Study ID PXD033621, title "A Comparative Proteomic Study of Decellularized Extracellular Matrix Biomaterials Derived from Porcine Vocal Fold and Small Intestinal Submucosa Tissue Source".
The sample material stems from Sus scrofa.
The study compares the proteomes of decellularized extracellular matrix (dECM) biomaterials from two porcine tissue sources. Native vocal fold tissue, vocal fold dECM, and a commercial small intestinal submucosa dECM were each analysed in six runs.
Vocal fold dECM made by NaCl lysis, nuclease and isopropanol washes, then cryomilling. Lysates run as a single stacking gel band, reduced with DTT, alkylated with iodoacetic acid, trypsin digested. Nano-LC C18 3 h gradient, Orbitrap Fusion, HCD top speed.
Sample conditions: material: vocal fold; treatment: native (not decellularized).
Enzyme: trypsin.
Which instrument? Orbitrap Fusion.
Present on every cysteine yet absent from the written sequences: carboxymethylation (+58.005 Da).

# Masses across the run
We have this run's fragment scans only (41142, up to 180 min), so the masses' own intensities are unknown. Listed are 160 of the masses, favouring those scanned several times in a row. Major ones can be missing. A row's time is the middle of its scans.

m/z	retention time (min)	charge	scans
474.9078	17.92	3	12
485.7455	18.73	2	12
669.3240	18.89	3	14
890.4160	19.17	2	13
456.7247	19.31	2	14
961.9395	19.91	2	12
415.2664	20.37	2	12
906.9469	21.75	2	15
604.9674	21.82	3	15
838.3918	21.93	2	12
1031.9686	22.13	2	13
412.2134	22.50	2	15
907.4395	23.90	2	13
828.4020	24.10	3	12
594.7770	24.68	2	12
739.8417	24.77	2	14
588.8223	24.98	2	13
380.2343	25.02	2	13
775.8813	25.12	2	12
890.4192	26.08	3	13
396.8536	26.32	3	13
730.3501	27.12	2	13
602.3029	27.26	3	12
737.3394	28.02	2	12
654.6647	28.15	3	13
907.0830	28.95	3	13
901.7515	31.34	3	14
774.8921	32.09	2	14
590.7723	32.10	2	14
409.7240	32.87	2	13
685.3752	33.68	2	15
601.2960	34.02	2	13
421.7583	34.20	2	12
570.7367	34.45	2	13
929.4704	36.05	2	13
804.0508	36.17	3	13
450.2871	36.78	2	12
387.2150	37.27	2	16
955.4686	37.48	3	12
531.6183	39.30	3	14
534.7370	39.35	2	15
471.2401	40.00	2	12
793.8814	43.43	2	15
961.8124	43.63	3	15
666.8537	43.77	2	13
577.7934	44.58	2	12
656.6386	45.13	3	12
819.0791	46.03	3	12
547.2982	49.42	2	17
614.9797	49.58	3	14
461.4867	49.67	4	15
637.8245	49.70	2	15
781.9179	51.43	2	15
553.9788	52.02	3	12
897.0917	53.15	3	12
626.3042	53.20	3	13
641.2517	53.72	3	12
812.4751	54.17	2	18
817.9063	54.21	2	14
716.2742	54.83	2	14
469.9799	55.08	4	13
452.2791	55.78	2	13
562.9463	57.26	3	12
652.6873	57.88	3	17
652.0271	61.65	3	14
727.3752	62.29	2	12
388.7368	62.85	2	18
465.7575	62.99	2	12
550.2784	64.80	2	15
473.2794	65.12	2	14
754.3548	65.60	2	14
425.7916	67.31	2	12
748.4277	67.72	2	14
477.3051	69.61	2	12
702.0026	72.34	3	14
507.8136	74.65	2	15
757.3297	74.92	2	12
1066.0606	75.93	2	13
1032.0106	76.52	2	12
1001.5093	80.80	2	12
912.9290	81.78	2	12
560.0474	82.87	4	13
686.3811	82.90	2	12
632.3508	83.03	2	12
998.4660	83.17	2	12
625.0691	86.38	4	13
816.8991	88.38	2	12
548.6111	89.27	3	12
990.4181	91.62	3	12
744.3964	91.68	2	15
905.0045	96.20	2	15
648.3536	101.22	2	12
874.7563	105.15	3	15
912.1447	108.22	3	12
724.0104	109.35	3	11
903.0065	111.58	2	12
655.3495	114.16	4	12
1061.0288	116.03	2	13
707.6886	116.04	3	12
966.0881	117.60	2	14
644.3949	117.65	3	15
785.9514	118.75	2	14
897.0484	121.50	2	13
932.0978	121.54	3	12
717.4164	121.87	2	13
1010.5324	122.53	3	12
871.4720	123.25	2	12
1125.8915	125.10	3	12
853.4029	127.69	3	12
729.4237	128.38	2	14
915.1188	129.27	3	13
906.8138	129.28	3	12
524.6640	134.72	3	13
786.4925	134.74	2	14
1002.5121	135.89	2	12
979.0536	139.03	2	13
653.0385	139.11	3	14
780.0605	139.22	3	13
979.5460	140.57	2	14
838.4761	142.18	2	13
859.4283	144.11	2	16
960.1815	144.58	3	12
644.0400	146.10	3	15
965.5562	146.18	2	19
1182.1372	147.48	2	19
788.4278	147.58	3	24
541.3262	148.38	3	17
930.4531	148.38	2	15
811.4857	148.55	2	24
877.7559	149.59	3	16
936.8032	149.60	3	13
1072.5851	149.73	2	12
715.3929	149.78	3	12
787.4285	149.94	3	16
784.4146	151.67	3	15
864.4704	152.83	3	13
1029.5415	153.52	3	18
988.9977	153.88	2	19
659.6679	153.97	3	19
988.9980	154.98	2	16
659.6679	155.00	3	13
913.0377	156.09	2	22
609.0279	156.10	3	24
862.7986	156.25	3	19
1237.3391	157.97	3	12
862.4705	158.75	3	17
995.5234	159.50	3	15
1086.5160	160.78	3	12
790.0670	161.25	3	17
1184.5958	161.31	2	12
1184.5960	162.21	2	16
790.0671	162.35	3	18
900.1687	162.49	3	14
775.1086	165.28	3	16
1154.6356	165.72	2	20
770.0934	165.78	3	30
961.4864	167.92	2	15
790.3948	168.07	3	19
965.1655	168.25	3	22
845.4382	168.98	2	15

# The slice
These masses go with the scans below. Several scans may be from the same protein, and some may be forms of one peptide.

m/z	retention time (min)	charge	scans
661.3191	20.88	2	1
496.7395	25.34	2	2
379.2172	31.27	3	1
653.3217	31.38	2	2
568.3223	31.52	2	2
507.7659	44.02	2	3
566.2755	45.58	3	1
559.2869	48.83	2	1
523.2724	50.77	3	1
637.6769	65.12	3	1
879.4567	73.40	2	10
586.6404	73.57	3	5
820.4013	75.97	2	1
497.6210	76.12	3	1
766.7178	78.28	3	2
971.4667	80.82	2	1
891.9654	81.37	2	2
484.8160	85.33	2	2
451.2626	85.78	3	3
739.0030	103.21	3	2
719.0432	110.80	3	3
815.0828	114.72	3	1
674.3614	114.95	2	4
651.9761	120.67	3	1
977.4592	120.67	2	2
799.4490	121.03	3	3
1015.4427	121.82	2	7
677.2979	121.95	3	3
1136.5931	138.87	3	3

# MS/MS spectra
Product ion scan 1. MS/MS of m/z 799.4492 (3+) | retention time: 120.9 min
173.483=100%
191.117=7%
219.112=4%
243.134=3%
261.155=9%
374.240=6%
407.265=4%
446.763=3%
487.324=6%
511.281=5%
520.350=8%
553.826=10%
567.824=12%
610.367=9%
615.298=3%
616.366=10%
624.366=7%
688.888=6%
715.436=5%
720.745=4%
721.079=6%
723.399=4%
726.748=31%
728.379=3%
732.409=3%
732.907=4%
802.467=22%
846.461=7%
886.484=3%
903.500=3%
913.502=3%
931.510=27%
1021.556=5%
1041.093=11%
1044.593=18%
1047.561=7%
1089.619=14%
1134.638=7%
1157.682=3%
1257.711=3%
Fragment annotation:
y2	261.155
y3	374.240
y4	487.324
y5	616.366
y6	715.436
y7	802.467
y8	931.510
y9	1044.593
y10	1157.682
y15++	886.484
y18++	1041.093
y19++	1089.619
y19+++	726.748
b2	219.112
y8-H2O	913.502
a2	191.117
int. PPLV	407.265
int. PPLVI	520.350
Suggested sequence: FAPPLVIKEDEILESVEIINK
Confidence: 0.99

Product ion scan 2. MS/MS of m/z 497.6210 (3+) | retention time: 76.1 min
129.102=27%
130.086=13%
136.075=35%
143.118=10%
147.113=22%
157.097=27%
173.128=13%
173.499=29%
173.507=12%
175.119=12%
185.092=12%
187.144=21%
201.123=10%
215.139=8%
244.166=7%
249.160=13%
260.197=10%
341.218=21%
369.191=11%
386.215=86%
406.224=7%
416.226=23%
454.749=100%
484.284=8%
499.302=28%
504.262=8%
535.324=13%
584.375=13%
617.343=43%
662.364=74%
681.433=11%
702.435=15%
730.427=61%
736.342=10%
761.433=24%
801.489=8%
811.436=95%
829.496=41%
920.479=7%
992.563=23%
Fragment annotation:
y1	175.119
y3	386.215
y4	499.302
y5	662.364
y6	761.433
b4	504.262
b5	617.343
b6	730.427
b7	829.496
b8	992.563
y3-NH3	369.191
a6	702.435
int. SL-CO	173.128
int. SL	201.123
Y immonium	136.075
Suggested sequence: RPYSLLVYIPNR
Confidence: 0.99

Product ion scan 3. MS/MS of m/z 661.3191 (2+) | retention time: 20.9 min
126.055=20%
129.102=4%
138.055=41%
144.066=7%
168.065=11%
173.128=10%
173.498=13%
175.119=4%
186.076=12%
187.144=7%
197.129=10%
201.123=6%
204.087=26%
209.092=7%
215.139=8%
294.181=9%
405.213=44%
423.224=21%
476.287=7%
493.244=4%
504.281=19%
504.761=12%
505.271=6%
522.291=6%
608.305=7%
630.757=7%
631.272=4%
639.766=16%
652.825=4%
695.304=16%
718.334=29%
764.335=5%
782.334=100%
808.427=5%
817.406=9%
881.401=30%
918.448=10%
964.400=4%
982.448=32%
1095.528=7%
Fragment annotation:
y4	493.244
y6	695.304
y7	782.334
y8	881.401
y9	982.448
y10	1095.528
y1-H2O	129.102
y2-NH3	201.123
y7-CH4SO	718.334
y8-CH4SO	817.406
y9-CH4SO	918.448
b2-H2O	209.092
b4-H2O	423.224
b5-H2O	522.291
Suggested sequence: EPITVSSDQM[Oxidation]AK
Confidence: 0.99

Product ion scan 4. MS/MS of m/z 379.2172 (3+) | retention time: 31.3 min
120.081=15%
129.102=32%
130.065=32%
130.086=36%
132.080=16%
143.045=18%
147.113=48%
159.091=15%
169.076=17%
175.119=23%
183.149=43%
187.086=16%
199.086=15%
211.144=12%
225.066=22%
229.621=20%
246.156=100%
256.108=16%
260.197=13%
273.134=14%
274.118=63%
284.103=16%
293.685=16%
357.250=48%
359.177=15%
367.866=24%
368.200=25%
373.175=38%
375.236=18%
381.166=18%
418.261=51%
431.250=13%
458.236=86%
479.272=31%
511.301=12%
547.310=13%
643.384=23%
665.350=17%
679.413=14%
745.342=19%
Fragment annotation:
y1	147.113
y2	260.197
y3	357.250
y6	679.413
y7++	418.261
y8++	511.301
y1-H2O	129.102
y1-NH3	130.086
b2-NH3	284.103
a2	273.134
int. RPPQ	479.272
W immonium	159.091
Suggested sequence: NWRPPQPIK
Confidence: 0.99

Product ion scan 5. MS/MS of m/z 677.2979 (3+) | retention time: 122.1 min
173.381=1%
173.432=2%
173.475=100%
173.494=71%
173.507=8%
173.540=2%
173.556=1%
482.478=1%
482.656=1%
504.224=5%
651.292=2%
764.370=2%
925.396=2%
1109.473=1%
Fragment annotation:
y4	504.224
y5	651.292
y6	764.370
y7	925.396
y9	1109.473
Suggested sequence: EAPFTNFNPSCLFPACR
Confidence: 0.90

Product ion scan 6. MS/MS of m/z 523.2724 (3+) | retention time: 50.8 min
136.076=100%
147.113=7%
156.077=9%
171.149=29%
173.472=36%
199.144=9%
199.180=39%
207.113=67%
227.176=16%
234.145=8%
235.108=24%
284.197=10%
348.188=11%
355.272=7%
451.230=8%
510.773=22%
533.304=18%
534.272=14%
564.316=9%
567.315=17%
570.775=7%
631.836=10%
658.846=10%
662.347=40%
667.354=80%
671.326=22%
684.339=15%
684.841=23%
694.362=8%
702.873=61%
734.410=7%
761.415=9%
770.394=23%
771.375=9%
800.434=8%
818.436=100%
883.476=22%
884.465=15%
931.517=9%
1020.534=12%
Fragment annotation:
y1	147.113
y2	234.145
y3	348.188
y4	534.272
y5	671.326
y6	770.394
y7	883.476
y8	1020.534
y8++	510.773
y9++	567.315
y10++	631.836
y11++	667.354
y12++	702.873
b2	235.108
y11-NH3++	658.846
y12-NH3++	694.362
a2	207.113
int. AELH	451.230
Y immonium	136.076
Suggested sequence: YAAELHLVHWNSK
Confidence: 0.99

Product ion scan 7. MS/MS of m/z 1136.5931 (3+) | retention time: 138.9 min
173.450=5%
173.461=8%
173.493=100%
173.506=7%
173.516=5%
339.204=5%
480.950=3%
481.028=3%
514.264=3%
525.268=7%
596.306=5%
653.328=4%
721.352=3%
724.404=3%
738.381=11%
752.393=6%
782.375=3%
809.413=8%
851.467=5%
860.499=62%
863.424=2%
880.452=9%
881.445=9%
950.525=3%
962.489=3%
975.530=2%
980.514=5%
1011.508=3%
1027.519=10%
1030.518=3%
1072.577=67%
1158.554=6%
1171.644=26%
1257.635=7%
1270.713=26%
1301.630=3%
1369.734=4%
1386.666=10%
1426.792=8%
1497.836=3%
Fragment annotation:
y8	860.499
y9	975.530
y10	1072.577
y11	1171.644
y12	1270.713
y14	1426.792
y15	1497.836
b5	525.268
b7	738.381
b8	809.413
b9	880.452
b10	1027.519
b11	1158.554
b12	1257.635
b13	1386.666
b7-NH3	721.352
b9-NH3	863.424
int. PIQ	339.204
int. PIQGEA	596.306
Suggested sequence: ALQDPNVAAFMVEPIQGEAGVVVPDPGYLVGVR
Confidence: 0.90

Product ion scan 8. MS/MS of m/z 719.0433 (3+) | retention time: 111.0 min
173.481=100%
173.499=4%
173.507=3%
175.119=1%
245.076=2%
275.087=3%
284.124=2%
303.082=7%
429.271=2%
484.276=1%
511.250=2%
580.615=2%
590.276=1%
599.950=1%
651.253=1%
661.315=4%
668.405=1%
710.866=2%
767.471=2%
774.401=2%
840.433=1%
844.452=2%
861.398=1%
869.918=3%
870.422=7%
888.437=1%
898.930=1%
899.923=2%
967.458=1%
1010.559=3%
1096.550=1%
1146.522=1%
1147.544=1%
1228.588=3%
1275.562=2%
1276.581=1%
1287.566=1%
Fragment annotation:
y5	590.276
y6	661.315
y7	774.401
y8	888.437
y10	1146.522
y11	1275.562
b7	668.405
b8	767.471
y8-H2O	870.422
Suggested sequence: VAIAALEVLEEENLAENAEK
Confidence: 0.90

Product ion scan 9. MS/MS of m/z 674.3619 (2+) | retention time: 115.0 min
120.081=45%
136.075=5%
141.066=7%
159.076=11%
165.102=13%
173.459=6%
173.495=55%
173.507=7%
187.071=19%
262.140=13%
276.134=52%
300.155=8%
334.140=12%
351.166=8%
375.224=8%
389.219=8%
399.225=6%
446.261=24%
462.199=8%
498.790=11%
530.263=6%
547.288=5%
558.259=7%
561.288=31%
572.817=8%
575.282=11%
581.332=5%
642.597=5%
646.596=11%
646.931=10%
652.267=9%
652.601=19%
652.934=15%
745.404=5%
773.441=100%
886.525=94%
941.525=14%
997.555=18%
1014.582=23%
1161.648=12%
Fragment annotation:
y2	262.140
y3	375.224
y4	446.261
y5	561.288
y7	773.441
y8	886.525
y9	1014.582
y10	1161.648
y10++	581.332
b2	187.071
b3	334.140
b4	462.199
b5	575.282
y9-NH3	997.555
y9-H2O++	498.790
y10-NH3++	572.817
b5-NH3	558.259
a2	159.076
a5	547.288
int. FQ	276.134
int. LDA	300.155
int. FQL	389.219
int. VLDA	399.225
F immonium	120.081
Suggested sequence: GEFQLVLDALDK
Confidence: 0.99

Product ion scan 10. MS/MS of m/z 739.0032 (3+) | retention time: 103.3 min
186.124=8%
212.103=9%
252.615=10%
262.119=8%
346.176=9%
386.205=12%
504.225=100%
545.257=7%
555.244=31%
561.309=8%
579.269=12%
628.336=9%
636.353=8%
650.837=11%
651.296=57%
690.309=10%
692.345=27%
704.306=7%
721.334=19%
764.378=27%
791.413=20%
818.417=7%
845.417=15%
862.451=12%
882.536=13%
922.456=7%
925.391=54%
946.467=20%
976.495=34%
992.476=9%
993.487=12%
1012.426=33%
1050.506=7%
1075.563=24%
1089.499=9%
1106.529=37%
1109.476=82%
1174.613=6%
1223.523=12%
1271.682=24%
Compared with scan 5, this peptide measures about 185.12 Da heavier. Recurring here: scan 5's y4, y5, y6, y7 and y9.
Fragment annotation:
y4	504.225
y4++	252.615
y5	651.296
y6	764.378
y7	925.391
y8	1012.426
y9	1109.476
y9++	555.244
y10	1223.523
b2	186.124
b4	386.205
b8	845.417
b9	992.476
b10	1106.529
b10-NH3	1089.499
b10-NH3++	545.257
int. NP	212.103
int. NF	262.119
int. PFT	346.176
int. PFTNFN	721.334
Suggested sequence: GKEAPFTNFNPSCLFPACR
Confidence: 0.99
Probable co-eluting peptide: ASAFALQEQPVVNAVIDDTTK, charge 3, m/z 739.72; its peaks: y6 692.345, y7 791.413, y8 862.451, b9 946.467, y9 976.495, y10 1075.563, y12 1271.682

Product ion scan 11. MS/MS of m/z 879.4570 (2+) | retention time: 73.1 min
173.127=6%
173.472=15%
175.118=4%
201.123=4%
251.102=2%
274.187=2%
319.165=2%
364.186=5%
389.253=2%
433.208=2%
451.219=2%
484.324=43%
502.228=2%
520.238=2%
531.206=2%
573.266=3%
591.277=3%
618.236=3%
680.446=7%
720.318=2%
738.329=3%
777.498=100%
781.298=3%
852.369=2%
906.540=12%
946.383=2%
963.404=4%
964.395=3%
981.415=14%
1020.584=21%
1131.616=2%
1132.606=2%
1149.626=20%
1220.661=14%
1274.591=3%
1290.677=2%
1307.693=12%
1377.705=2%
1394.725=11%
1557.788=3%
Fragment annotation:
y1	175.118
y2	274.187
y4	484.324
y6	680.446
y7	777.498
y8	906.540
y9	1020.584
y10	1149.626
y11	1220.661
y12	1307.693
y13	1394.725
y14	1557.788
b2	201.123
b3	364.186
b4	451.219
b7	738.329
b8	852.369
b9	981.415
b12	1274.591
y10-H2O	1131.616
y10-NH3	1132.606
y12-NH3	1290.677
y13-NH3	1377.705
b4-H2O	433.208
b5-H2O	520.238
b6-H2O	591.277
b7-H2O	720.318
b9-H2O	963.404
b9-NH3	964.395
a2	173.127
int. YS	251.102
Suggested sequence: SLYSSAENEPPVPLVR
Confidence: 0.99

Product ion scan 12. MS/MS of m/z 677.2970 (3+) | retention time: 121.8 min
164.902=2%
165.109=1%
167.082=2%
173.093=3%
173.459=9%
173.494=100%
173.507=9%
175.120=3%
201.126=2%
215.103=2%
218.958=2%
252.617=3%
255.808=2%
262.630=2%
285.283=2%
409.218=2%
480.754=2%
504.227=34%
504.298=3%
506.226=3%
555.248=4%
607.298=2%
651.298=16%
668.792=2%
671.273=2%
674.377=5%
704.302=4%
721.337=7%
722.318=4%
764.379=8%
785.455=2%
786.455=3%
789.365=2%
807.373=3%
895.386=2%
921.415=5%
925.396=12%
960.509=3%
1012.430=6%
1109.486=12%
Same precursor as scan 5 and at about the same time. The peaks in common include that scan's y4, y5, y6, y7 and y9.
Fragment annotation:
y1	175.120
y4	504.227
y4++	252.617
y5	651.298
y6	764.379
y7	925.396
y8	1012.430
y9	1109.486
y9++	555.248
b7	807.373
b8	921.415
b7-H2O	789.365
a2	173.093
int. PFTNFN	721.337
Suggested sequence: EAPFTNFNPSCLFPACR
Confidence: 0.99

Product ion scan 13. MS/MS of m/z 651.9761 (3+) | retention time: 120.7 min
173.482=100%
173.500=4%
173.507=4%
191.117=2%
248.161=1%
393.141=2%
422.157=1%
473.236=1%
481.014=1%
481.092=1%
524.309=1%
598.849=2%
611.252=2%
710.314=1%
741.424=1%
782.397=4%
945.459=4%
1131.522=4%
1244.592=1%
Fragment annotation:
y2	248.161
y4	524.309
y6	782.397
y7	945.459
y7++	473.236
y9	1131.522
y10	1244.592
b5	611.252
b6	710.314
a2	191.117
Suggested sequence: AFYNDVLGEYEEYITK
Confidence: 0.90

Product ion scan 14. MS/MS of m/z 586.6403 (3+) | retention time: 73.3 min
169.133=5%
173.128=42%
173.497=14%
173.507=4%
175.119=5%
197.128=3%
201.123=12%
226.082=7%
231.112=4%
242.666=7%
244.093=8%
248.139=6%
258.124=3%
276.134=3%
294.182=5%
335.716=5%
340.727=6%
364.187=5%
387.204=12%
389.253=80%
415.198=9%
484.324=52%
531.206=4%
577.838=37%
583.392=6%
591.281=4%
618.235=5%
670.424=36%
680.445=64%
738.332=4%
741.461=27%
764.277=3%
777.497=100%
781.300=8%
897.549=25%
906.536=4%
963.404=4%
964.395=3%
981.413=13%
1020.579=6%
Same neutral mass as scan 11, at another charge and at about the same time. Shared peaks include scan 11's b7, b9, y1, y4, y6, y7, y8 and y9.
Fragment annotation:
y1	175.119
y4	484.324
y4++	242.666
y5	583.392
y6	680.445
y6++	340.727
y7	777.497
y7++	389.253
y8	906.536
y9	1020.579
b2	201.123
b3	364.187
b7	738.332
b9	981.413
b6-H2O	591.281
b9-H2O	963.404
b9-NH3	964.395
a2	173.128
int. PV-CO	169.133
int. PV	197.128
int. EN-H2O	226.082
int. EN	244.093
int. PPV	294.182
Suggested sequence: SLYSSAENEPPVPLVR
Confidence: 0.99

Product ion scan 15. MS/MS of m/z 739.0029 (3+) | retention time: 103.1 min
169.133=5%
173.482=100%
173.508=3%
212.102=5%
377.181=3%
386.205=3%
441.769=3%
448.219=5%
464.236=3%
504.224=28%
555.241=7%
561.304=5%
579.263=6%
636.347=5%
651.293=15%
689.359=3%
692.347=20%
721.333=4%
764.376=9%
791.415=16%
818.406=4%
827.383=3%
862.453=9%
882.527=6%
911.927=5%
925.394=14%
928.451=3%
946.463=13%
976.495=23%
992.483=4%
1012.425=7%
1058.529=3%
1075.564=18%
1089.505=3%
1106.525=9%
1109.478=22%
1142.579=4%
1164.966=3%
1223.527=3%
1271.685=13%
The same precursor as scan 10 and at about the same time. The peaks in common include scan 10's y4, y5, y6, y7, y8, y9, y9++ and y10.
Fragment annotation:
y4	504.224
y5	651.293
y6	764.376
y7	925.394
y8	1012.425
y9	1109.478
y9++	555.241
y10	1223.527
b4	386.205
b9	992.483
b10	1106.525
b10-NH3	1089.505
int. PFTNFN	721.333
Suggested sequence: GKEAPFTNFNPSCLFPACR
Confidence: 0.90
Probable co-eluting peptide: ASAFALQEQPVVNAVIDDTTK, charge 3, m/z 739.72; its peaks: b4 377.181, b5 448.219, y4 464.236, b6 561.304, y5 579.263, b7 689.359, y6 692.347, y7 791.415, b8 818.406, y8 862.453, b9 946.463, y9 976.495, y10 1075.564, b11 1142.579, y12 1271.685

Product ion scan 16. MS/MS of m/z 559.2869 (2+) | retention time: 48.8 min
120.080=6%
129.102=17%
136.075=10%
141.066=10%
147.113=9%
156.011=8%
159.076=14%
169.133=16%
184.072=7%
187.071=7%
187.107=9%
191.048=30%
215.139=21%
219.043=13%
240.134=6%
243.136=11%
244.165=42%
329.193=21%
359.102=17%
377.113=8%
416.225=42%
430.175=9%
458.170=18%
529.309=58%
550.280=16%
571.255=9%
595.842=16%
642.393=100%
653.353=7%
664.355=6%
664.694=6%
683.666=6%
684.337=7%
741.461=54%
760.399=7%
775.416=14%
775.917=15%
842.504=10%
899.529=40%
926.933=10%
Fragment annotation:
y3	329.193
y4	416.225
y5	529.309
y6	642.393
y7	741.461
y8	842.504
y9	899.529
b2	219.043
b4	377.113
b4-H2O	359.102
b5-H2O	458.170
b6-H2O	571.255
b7-H2O	684.337
a2	191.048
precursor-H2O++	550.280
int. GT-H2O	141.066
int. GT	159.076
Suggested sequence: GCGTVLLSGPR
Confidence: 0.99

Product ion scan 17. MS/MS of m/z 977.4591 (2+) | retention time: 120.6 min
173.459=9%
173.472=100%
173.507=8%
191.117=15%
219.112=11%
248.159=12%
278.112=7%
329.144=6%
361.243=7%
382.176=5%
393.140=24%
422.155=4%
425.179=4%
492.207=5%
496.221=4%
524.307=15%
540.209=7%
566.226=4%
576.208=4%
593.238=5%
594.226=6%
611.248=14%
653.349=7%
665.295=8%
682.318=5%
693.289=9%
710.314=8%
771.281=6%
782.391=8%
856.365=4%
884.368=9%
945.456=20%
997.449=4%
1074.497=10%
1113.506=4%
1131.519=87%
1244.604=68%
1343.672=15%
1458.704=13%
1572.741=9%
Same neutral mass as scan 13, in a different charge state and at about the same time. Recurring here: that scan's b5, b6, y2, y4, y6, y7, y9 and y10.
Fragment annotation:
y2	248.159
y3	361.243
y4	524.307
y5	653.349
y6	782.391
y7	945.456
y8	1074.497
y9	1131.519
y10	1244.604
y11	1343.672
y12	1458.704
y13	1572.741
b2	219.112
b3	382.176
b4	496.221
b5	611.248
b6	710.314
y9-H2O	1113.506
b5-H2O	593.238
b6-NH3	693.289
a2	191.117
a6	682.318
int. YN	278.112
int. NDV	329.144
int. YND	393.140
int. EYE	422.155
int. FYN	425.179
int. YNDV	492.207
int. FYND	540.209
Suggested sequence: AFYNDVLGEYEEYITK
Confidence: 0.99

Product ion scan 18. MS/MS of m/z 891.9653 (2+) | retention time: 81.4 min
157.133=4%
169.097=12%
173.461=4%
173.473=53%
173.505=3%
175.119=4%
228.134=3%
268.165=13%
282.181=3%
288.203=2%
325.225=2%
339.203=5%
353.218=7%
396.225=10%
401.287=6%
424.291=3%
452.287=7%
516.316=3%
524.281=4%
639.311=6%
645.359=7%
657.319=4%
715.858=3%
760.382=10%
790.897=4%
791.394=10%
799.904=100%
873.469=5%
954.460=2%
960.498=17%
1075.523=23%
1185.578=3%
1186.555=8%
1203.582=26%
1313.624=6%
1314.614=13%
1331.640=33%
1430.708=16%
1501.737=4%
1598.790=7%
Fragment annotation:
y1	175.119
y2	288.203
y3	401.287
y4	516.316
y5	645.359
y6	760.382
y7	873.469
y8	960.498
y9	1075.523
y10	1203.582
y11	1331.640
y12	1430.708
y12++	715.858
y13	1501.737
y14	1598.790
y14++	799.904
b3	282.181
b4	353.218
b5	452.287
y10-H2O	1185.578
y10-NH3	1186.555
y11-H2O	1313.624
y11-NH3	1314.614
y11-H2O++	657.319
y14-H2O++	790.897
y14-NH3++	791.394
a2	157.133
a4	325.225
a5	424.291
int. PA	169.097
int. VQ	228.134
int. PAV	268.165
int. PAVQ	396.225
int. PAVQQ	524.281
int. PAVQQD	639.311
Suggested sequence: ALPAVQQDSLDEDLIR
Confidence: 0.99

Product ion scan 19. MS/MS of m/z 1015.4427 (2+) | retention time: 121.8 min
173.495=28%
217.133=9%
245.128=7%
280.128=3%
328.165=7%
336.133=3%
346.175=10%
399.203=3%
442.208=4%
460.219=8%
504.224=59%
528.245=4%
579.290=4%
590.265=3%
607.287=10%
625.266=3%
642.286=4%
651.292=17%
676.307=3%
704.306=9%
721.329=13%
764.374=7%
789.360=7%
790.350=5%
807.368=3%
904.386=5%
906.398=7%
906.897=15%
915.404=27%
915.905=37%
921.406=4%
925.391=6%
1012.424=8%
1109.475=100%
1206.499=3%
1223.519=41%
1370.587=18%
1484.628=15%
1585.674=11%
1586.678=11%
Same neutral mass as scan 5, at another charge and at about the same time. Shared peaks include that scan's y4, y5, y6, y7 and y9.
Fragment annotation:
y2	336.133
y4	504.224
y5	651.292
y6	764.374
y7	925.391
y8	1012.424
y9	1109.475
y10	1223.519
y11	1370.587
y12	1484.628
y13	1585.674
y15++	915.404
b7	807.368
b8	921.406
y10-NH3	1206.499
y15-H2O++	906.398
y15-NH3++	906.897
b3-H2O	280.128
b5-H2O	528.245
b6-H2O	642.286
b7-H2O	789.360
b8-NH3	904.386
int. PF-CO	217.133
int. PF	245.128
int. PFT-H2O	328.165
int. PFT	346.175
int. PFTN	460.219
int. PFTNF	607.287
int. PFTNFN	721.329
y15++ M+1	915.905
y13 M+1	1586.678
Suggested sequence: EAPFTNFNPSCLFPACR
Confidence: 0.99

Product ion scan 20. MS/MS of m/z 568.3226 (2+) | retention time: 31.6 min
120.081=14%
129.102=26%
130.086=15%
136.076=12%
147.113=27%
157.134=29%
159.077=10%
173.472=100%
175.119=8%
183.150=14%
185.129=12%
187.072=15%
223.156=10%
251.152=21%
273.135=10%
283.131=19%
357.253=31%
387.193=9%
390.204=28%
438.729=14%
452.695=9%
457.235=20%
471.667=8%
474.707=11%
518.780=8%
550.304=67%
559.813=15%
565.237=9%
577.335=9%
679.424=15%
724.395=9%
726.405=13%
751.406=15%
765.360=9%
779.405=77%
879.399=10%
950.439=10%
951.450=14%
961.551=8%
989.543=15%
The same neutral mass as scan 4, in a different charge state and at about the same time. Shared peaks include scan 4's y1, y3 and y6.
Fragment annotation:
y1	147.113
y3	357.253
y6	679.424
b3	457.235
b6	779.405
b6++	390.204
b7++	438.729
b8	989.543
y1-H2O	129.102
y1-NH3	130.086
a2	273.135
a6	751.406
a8	961.551
precursor-NH3++	559.813
Suggested sequence: NWRPPQPIK
Confidence: 0.90

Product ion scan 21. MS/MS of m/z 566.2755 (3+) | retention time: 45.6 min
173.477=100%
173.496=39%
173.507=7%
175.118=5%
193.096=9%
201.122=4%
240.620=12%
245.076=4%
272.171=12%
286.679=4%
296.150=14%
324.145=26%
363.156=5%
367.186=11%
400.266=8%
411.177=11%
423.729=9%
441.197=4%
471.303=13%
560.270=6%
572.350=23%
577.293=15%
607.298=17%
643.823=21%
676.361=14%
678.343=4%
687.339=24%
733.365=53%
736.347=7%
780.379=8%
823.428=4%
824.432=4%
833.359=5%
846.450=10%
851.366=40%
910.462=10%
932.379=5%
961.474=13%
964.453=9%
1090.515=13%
Fragment annotation:
y1	175.118
y2	272.171
y3	400.266
y4	471.303
y5	572.350
y5++	286.679
y6	733.365
y6++	367.186
y7	846.450
y7++	423.729
y8	961.474
y9	1090.515
y11++	643.823
y12++	687.339
y13++	780.379
b2	324.145
b3	411.177
b5	607.298
b7	851.366
b8	964.453
b7-H2O	833.359
a2	296.150
precursor-H2O+++	560.270
int. ED	245.076
int. PVED	441.197
Suggested sequence: HWSPVEDICTAKPR
Confidence: 0.99
Probable co-eluting peptide: GYSFVTTAER, charge 2, m/z 565.78; its peaks: y5 577.293, y6 676.361, y7 823.428, y8 910.462

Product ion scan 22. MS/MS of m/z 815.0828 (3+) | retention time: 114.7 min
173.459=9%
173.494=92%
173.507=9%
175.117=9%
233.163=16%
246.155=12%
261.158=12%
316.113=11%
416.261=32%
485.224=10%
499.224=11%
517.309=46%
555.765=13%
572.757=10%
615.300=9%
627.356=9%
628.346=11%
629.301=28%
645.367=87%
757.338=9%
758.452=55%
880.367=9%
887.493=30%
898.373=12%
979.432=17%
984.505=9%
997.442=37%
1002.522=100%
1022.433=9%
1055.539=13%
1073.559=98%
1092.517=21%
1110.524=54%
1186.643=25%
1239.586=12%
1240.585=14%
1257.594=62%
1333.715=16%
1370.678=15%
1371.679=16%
Fragment annotation:
y1	175.117
y2	246.155
y4	416.261
y5	517.309
y6	645.367
y7	758.452
y8	887.493
y9	1002.522
y10	1073.559
y11	1186.643
y12	1333.715
b7	898.373
b8	997.442
b8++	499.224
b9	1110.524
b9++	555.765
b10	1257.594
b10++	629.301
b11	1370.678
y6-H2O	627.356
y6-NH3	628.346
y9-H2O	984.505
y10-H2O	1055.539
b7-H2O	880.367
b8-H2O	979.432
b9-H2O	1092.517
b10-H2O	1239.586
int. LF-CO	233.163
int. LF	261.158
int. ADE	316.113
b10-H2O M+1	1240.585
b11 M+1	1371.679
Suggested sequence: ELCTQHQVLFIADEIQTGLAR
Confidence: 0.99

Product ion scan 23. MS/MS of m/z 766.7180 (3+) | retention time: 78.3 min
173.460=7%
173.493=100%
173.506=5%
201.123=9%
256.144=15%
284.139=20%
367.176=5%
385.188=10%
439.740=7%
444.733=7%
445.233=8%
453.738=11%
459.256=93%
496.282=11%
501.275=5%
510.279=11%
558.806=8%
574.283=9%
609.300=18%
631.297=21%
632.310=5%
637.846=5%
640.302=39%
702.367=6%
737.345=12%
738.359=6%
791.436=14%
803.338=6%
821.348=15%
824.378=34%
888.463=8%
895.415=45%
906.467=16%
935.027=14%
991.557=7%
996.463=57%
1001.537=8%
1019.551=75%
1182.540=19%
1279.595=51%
Fragment annotation:
y5	459.256
y6	574.283
y7	737.345
y8	824.378
y9	895.415
y10	996.463
y11	1182.540
y12	1279.595
y12++	640.302
b5	609.300
b8	906.467
b8++	453.738
b9	1019.551
b9++	510.279
b10++	558.806
b12++	702.367
y12-H2O++	631.297
b8-H2O	888.463
b8-H2O++	444.733
b9-H2O	1001.537
b9-H2O++	501.275
a2	201.123
a9	991.557
int. PW-CO	256.144
int. PW	284.139
int. PWT-H2O	367.176
int. PWT	385.188
b8-H2O++ M+1	445.233
Suggested sequence: DIKHDPSLLPWTASYDPGSAK
Confidence: 0.99

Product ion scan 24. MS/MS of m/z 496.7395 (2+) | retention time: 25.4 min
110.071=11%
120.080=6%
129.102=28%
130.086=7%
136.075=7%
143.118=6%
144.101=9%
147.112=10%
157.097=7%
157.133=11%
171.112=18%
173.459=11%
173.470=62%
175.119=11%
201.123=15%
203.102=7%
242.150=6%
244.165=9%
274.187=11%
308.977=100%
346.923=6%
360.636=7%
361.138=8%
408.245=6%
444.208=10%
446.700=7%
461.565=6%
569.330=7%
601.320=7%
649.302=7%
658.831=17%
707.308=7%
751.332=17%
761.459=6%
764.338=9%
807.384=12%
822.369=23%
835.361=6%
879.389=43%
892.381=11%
Fragment annotation:
y1	147.112
y6	751.332
y7	822.369
y8	879.389
b2	171.112
b3	242.150
y1-H2O	129.102
y1-NH3	130.086
a2	143.118
int. DNTL	444.208
Suggested sequence: LGACDNTLK
Confidence: 0.99

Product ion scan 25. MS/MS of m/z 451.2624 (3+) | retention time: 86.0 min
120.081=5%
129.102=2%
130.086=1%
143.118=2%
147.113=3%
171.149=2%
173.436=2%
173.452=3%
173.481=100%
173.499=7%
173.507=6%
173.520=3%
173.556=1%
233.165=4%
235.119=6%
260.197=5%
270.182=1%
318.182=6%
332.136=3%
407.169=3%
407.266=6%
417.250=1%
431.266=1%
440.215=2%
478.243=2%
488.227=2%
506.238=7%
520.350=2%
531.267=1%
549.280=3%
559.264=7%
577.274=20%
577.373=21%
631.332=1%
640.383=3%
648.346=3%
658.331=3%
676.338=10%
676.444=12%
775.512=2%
Fragment annotation:
y1	147.113
y2	260.197
y3	407.266
y4	520.350
y5	577.373
y6	676.444
y7	775.512
b2	235.119
b4	407.169
b5	506.238
b6	577.274
b7	676.338
y1-H2O	129.102
y1-NH3	130.086
b3-H2O	332.136
b5-H2O	488.227
b6-H2O	559.264
b7-H2O	658.331
a5	478.243
a6	549.280
a7	648.346
int. VAV	270.182
int. GIF	318.182
int. VGIF	417.250
int. GIFL	431.266
int. PDGVA	440.215
F immonium	120.081
Suggested sequence: HPDGVAVVGIFLK
Confidence: 0.99

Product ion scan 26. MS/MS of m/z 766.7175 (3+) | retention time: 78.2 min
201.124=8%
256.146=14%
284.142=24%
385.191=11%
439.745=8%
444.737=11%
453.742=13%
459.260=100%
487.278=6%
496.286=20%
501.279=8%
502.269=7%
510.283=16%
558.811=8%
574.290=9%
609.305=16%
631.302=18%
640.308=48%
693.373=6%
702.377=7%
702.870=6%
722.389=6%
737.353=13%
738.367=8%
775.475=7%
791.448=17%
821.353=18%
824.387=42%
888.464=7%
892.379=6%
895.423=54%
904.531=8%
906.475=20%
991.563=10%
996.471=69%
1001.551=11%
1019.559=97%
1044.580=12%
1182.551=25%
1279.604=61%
The same precursor as scan 23 and at about the same time. Recurring here: scan 23's y6, y7, y8, y9, y10, y11, y12 and y12++.
Fragment annotation:
y5	459.260
y6	574.290
y7	737.353
y8	824.387
y9	895.423
y10	996.471
y11	1182.551
y12	1279.604
y12++	640.308
b5	609.305
b8	906.475
b8++	453.742
b9	1019.559
b9++	510.283
b10++	558.811
b12++	702.377
y12-H2O++	631.302
b8-H2O	888.464
b8-H2O++	444.737
b9-H2O	1001.551
b9-H2O++	501.279
b12-H2O++	693.373
a2	201.124
a9	991.563
int. PW-CO	256.146
int. PW	284.142
int. PWT	385.191
Suggested sequence: DIKHDPSLLPWTASYDPGSAK
Confidence: 0.99

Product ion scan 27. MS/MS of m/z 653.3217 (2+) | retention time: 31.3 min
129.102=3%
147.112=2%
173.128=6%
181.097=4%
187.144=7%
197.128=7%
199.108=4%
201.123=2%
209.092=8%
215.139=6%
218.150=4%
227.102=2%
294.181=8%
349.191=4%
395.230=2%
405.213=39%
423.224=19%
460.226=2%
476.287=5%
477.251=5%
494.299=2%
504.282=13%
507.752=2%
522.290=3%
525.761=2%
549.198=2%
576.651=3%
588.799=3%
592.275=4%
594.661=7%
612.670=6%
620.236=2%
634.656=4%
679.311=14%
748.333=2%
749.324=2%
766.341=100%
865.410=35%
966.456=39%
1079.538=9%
Against scan 3, this peptide measures about 15.99 Da lighter. Shifted by that mass: scan 3's y4 to 477.251, y6 to 679.311, y7 to 766.341, y8 to 865.410, y9 to 966.456.
Fragment annotation:
y1	147.112
y2	218.150
y3	349.191
y4	477.251
y5	592.275
y6	679.311
y7	766.341
y8	865.410
y9	966.456
y10	1079.538
y11++	588.799
b2	227.102
y1-H2O	129.102
y2-NH3	201.123
y4-NH3	460.226
y7-H2O	748.333
b2-H2O	209.092
b4-H2O	423.224
b5-H2O	522.290
a2	199.108
int. IT-CO	187.144
int. IT-H2O	197.128
int. IT	215.139
Suggested sequence: EPITVSSDQMAK
Confidence: 0.99

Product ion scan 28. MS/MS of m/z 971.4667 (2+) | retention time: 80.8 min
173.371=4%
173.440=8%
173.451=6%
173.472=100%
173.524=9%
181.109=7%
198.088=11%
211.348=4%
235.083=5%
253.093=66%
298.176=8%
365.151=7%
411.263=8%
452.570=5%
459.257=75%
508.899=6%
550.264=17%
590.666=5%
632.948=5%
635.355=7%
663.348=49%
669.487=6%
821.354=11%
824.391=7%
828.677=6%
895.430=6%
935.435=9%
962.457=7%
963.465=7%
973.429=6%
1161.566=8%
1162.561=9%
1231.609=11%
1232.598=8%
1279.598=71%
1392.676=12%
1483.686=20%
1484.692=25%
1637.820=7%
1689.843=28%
Compared with scan 26, this peptide measures about 356.21 Da lighter. Recurring here: scan 26's y5 and y12. Moved by the same mass: scan 26's b5 to 253.093 (b2 here), b8 to 550.264 (b5 here), b9 to 663.348 (b6 here).
Fragment annotation:
y5	459.257
y12	1279.598
y13	1392.676
y16	1689.843
b2	253.093
b5	550.264
b6	663.348
b13	1483.686
b2-H2O	235.083
a6	635.355
precursor-H2O++	962.457
int. PSL	298.176
int. PSLL	411.263
b13 M+1	1484.692
Suggested sequence: HDPSLLPWTASYDPGSAK
Confidence: 0.90

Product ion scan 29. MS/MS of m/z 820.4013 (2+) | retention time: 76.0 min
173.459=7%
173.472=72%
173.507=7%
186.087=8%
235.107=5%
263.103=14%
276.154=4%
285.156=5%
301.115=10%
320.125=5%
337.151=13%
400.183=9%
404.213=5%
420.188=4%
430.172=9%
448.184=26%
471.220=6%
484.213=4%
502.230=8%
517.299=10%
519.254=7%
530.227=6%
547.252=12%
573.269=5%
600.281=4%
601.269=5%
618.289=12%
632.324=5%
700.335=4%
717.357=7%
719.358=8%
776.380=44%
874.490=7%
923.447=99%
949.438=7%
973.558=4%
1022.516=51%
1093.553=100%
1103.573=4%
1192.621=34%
Fragment annotation:
y2	276.154
y3	404.213
y4	517.299
y5	632.324
y6	719.358
y7	776.380
y8	923.447
y9	1022.516
y10	1093.553
y11	1192.621
b2	263.103
b3	320.125
b4	448.184
b5	547.252
b6	618.289
b7	717.357
b4-H2O	430.172
b5-NH3	530.227
b6-H2O	600.281
b7-NH3	700.335
a2	235.107
a4	420.188
a5	519.254
int. GQ	186.087
int. GQV	285.156
int. DGQ	301.115
int. DGQV	400.183
Suggested sequence: FDGQVAVFGSDLQEK
Confidence: 0.99

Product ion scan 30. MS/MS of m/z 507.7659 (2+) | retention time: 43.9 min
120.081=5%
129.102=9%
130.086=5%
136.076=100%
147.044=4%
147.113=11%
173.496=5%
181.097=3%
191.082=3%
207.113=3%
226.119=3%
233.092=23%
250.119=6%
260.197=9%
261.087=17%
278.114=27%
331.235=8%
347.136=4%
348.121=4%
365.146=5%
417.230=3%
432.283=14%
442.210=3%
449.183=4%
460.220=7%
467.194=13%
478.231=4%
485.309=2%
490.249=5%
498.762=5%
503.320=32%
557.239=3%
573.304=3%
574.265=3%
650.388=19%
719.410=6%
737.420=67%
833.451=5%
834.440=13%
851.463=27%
Fragment annotation:
y1	147.113
y2	260.197
y3	331.235
y4	432.283
y5	503.320
y6	650.388
y7	737.420
y8	851.463
b2	278.114
b3	365.146
y1-H2O	129.102
y1-NH3	130.086
y5-H2O	485.309
y7-H2O	719.410
y8-H2O	833.451
y8-NH3	834.440
y8-H2O++	417.230
b2-NH3	261.087
b3-H2O	347.136
b3-NH3	348.121
a2	250.119
precursor-H2O++	498.762
F immonium	120.081
Y immonium	136.076
Suggested sequence: YNSFATALK
Confidence: 0.99

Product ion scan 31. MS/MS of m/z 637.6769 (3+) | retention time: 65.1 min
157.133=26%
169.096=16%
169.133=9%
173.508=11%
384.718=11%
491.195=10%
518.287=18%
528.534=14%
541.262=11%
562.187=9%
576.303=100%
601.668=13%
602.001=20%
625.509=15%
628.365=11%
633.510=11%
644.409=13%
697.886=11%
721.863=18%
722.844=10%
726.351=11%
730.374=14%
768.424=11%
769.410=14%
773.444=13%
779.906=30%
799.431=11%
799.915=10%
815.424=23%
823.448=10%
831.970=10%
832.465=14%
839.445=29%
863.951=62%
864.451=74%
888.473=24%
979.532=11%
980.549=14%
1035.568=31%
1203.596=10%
Relative to scan 18, this peptide measures about 128.09 Da heavier. Moved by the same mass, divided by the ion's charge: scan 18's y4 to 644.409 (y5 here), y5 to 773.444 (y6 here), y6 to 888.473 (y7 here), y12++ to 779.906 (y13++ here), y14++ to 863.951 (y15++ here).
Fragment annotation:
y5	644.409
y6	773.444
y7	888.473
y12++	730.374
y13++	779.906
y14++	815.424
y15++	863.951
y15+++	576.303
y12-NH3++	721.863
a2	157.133
y15++ M+1	864.451
Suggested sequence: ALPAVQQDSLDEDLIRK
Confidence: 0.90

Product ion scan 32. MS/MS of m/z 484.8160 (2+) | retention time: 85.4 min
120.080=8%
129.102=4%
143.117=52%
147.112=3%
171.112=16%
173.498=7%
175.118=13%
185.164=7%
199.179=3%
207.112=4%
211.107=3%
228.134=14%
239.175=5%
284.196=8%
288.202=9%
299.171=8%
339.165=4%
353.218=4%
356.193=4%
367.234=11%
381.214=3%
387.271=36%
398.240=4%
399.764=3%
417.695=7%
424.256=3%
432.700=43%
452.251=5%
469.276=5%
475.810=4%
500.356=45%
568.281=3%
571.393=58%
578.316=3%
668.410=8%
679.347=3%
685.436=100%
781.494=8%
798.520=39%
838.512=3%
Fragment annotation:
y1	175.118
y2	288.202
y3	387.271
y4	500.356
y5	571.393
y6	685.436
y7	798.520
y7++	399.764
b2	171.112
b3	284.196
b4	398.240
b5	469.276
y6-NH3	668.410
y7-NH3	781.494
b4-NH3	381.214
b5-NH3	452.251
a2	143.117
precursor-H2O++	475.810
int. LN	228.134
int. LNA	299.171
Suggested sequence: GLLNAIVIR
Confidence: 0.99

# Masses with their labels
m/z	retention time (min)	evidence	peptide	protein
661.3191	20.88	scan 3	EPITVSSDQM[Oxidation]AK	CA3
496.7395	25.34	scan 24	LGACDNTLK	Antithrombin-III (A0A8D1U2U1)
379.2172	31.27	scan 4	NWRPPQPIK	CA3
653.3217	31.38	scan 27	EPITVSSDQMAK	CA3
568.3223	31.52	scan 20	NWRPPQPIK	CA3
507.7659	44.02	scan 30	YNSFATALK	CA3
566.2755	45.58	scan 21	HWSPVEDICTAKPR	Antithrombin-III (A0A8D1U2U1)
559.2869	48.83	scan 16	GCGTVLLSGPR	RPL18
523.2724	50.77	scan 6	YAAELHLVHWNSK	CA3
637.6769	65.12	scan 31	ALPAVQQDSLDEDLIRK	UBA1
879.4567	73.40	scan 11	SLYSSAENEPPVPLVR	CA3
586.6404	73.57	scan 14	SLYSSAENEPPVPLVR	CA3
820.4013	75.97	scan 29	FDGQVAVFGSDLQEK	UBA1
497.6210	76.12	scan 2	RPYSLLVYIPNR	GBE1
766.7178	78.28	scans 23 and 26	DIKHDPSLLPWTASYDPGSAK	CA3
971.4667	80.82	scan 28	HDPSLLPWTASYDPGSAK	CA3
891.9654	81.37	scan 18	ALPAVQQDSLDEDLIR	UBA1
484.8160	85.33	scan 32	GLLNAIVIR	Ornithine aminotransferase (B0LY44)
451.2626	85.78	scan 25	HPDGVAVVGIFLK	CA3
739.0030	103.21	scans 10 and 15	GKEAPFTNFNPSCLFPACR	CA3
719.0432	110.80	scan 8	VAIAALEVLEEENLAENAEK	Ornithine aminotransferase (B0LY44)
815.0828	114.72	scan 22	ELCTQHQVLFIADEIQTGLAR	Ornithine aminotransferase (B0LY44)
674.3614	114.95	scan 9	GEFQLVLDALDK	CA3
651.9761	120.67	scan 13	AFYNDVLGEYEEYITK	Ornithine aminotransferase (B0LY44)
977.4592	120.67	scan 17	AFYNDVLGEYEEYITK	Ornithine aminotransferase (B0LY44)
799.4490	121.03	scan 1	FAPPLVIKEDEILESVEIINK	Ornithine aminotransferase (B0LY44)
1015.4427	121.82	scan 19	EAPFTNFNPSCLFPACR	CA3
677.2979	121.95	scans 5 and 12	EAPFTNFNPSCLFPACR	CA3
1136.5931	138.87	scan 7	ALQDPNVAAFMVEPIQGEAGVVVPDPGYLVGVR	Ornithine aminotransferase (B0LY44)

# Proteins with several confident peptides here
- Scans 1, 7, 8, 13, 17, 22 and 32: 6 peptides of Ornithine aminotransferase (B0LY44). These scans cover residues 114-129, 218-271, 332-351, 375-383 and 414-434 of its 439 residues.
- Scans 3, 4, 5, 6, 9, 10, 11, 12, 14, 15, 19, 20, 23, 25, 26, 27, 28 and 30: 11 peptides of Carbonic anhydrase 3 (CA3, Q5S1S4). These scans cover residues 37-57, 114-148, 154-165, 170-188, 213-224 and 227-251 of its 260 residues.
- Scans 18, 29 and 31: 3 peptides of Ubiquitin-like modifier-activating enzyme 1 (UBA1, A0A5K1U589). These scans cover residues 392-408 and 474-488 of its 1081 residues.
- Scans 21 and 24: 2 peptides of Antithrombin-III (A0A8D1U2U1). These scans cover residues 42-55 and 134-142 of its 472 residues.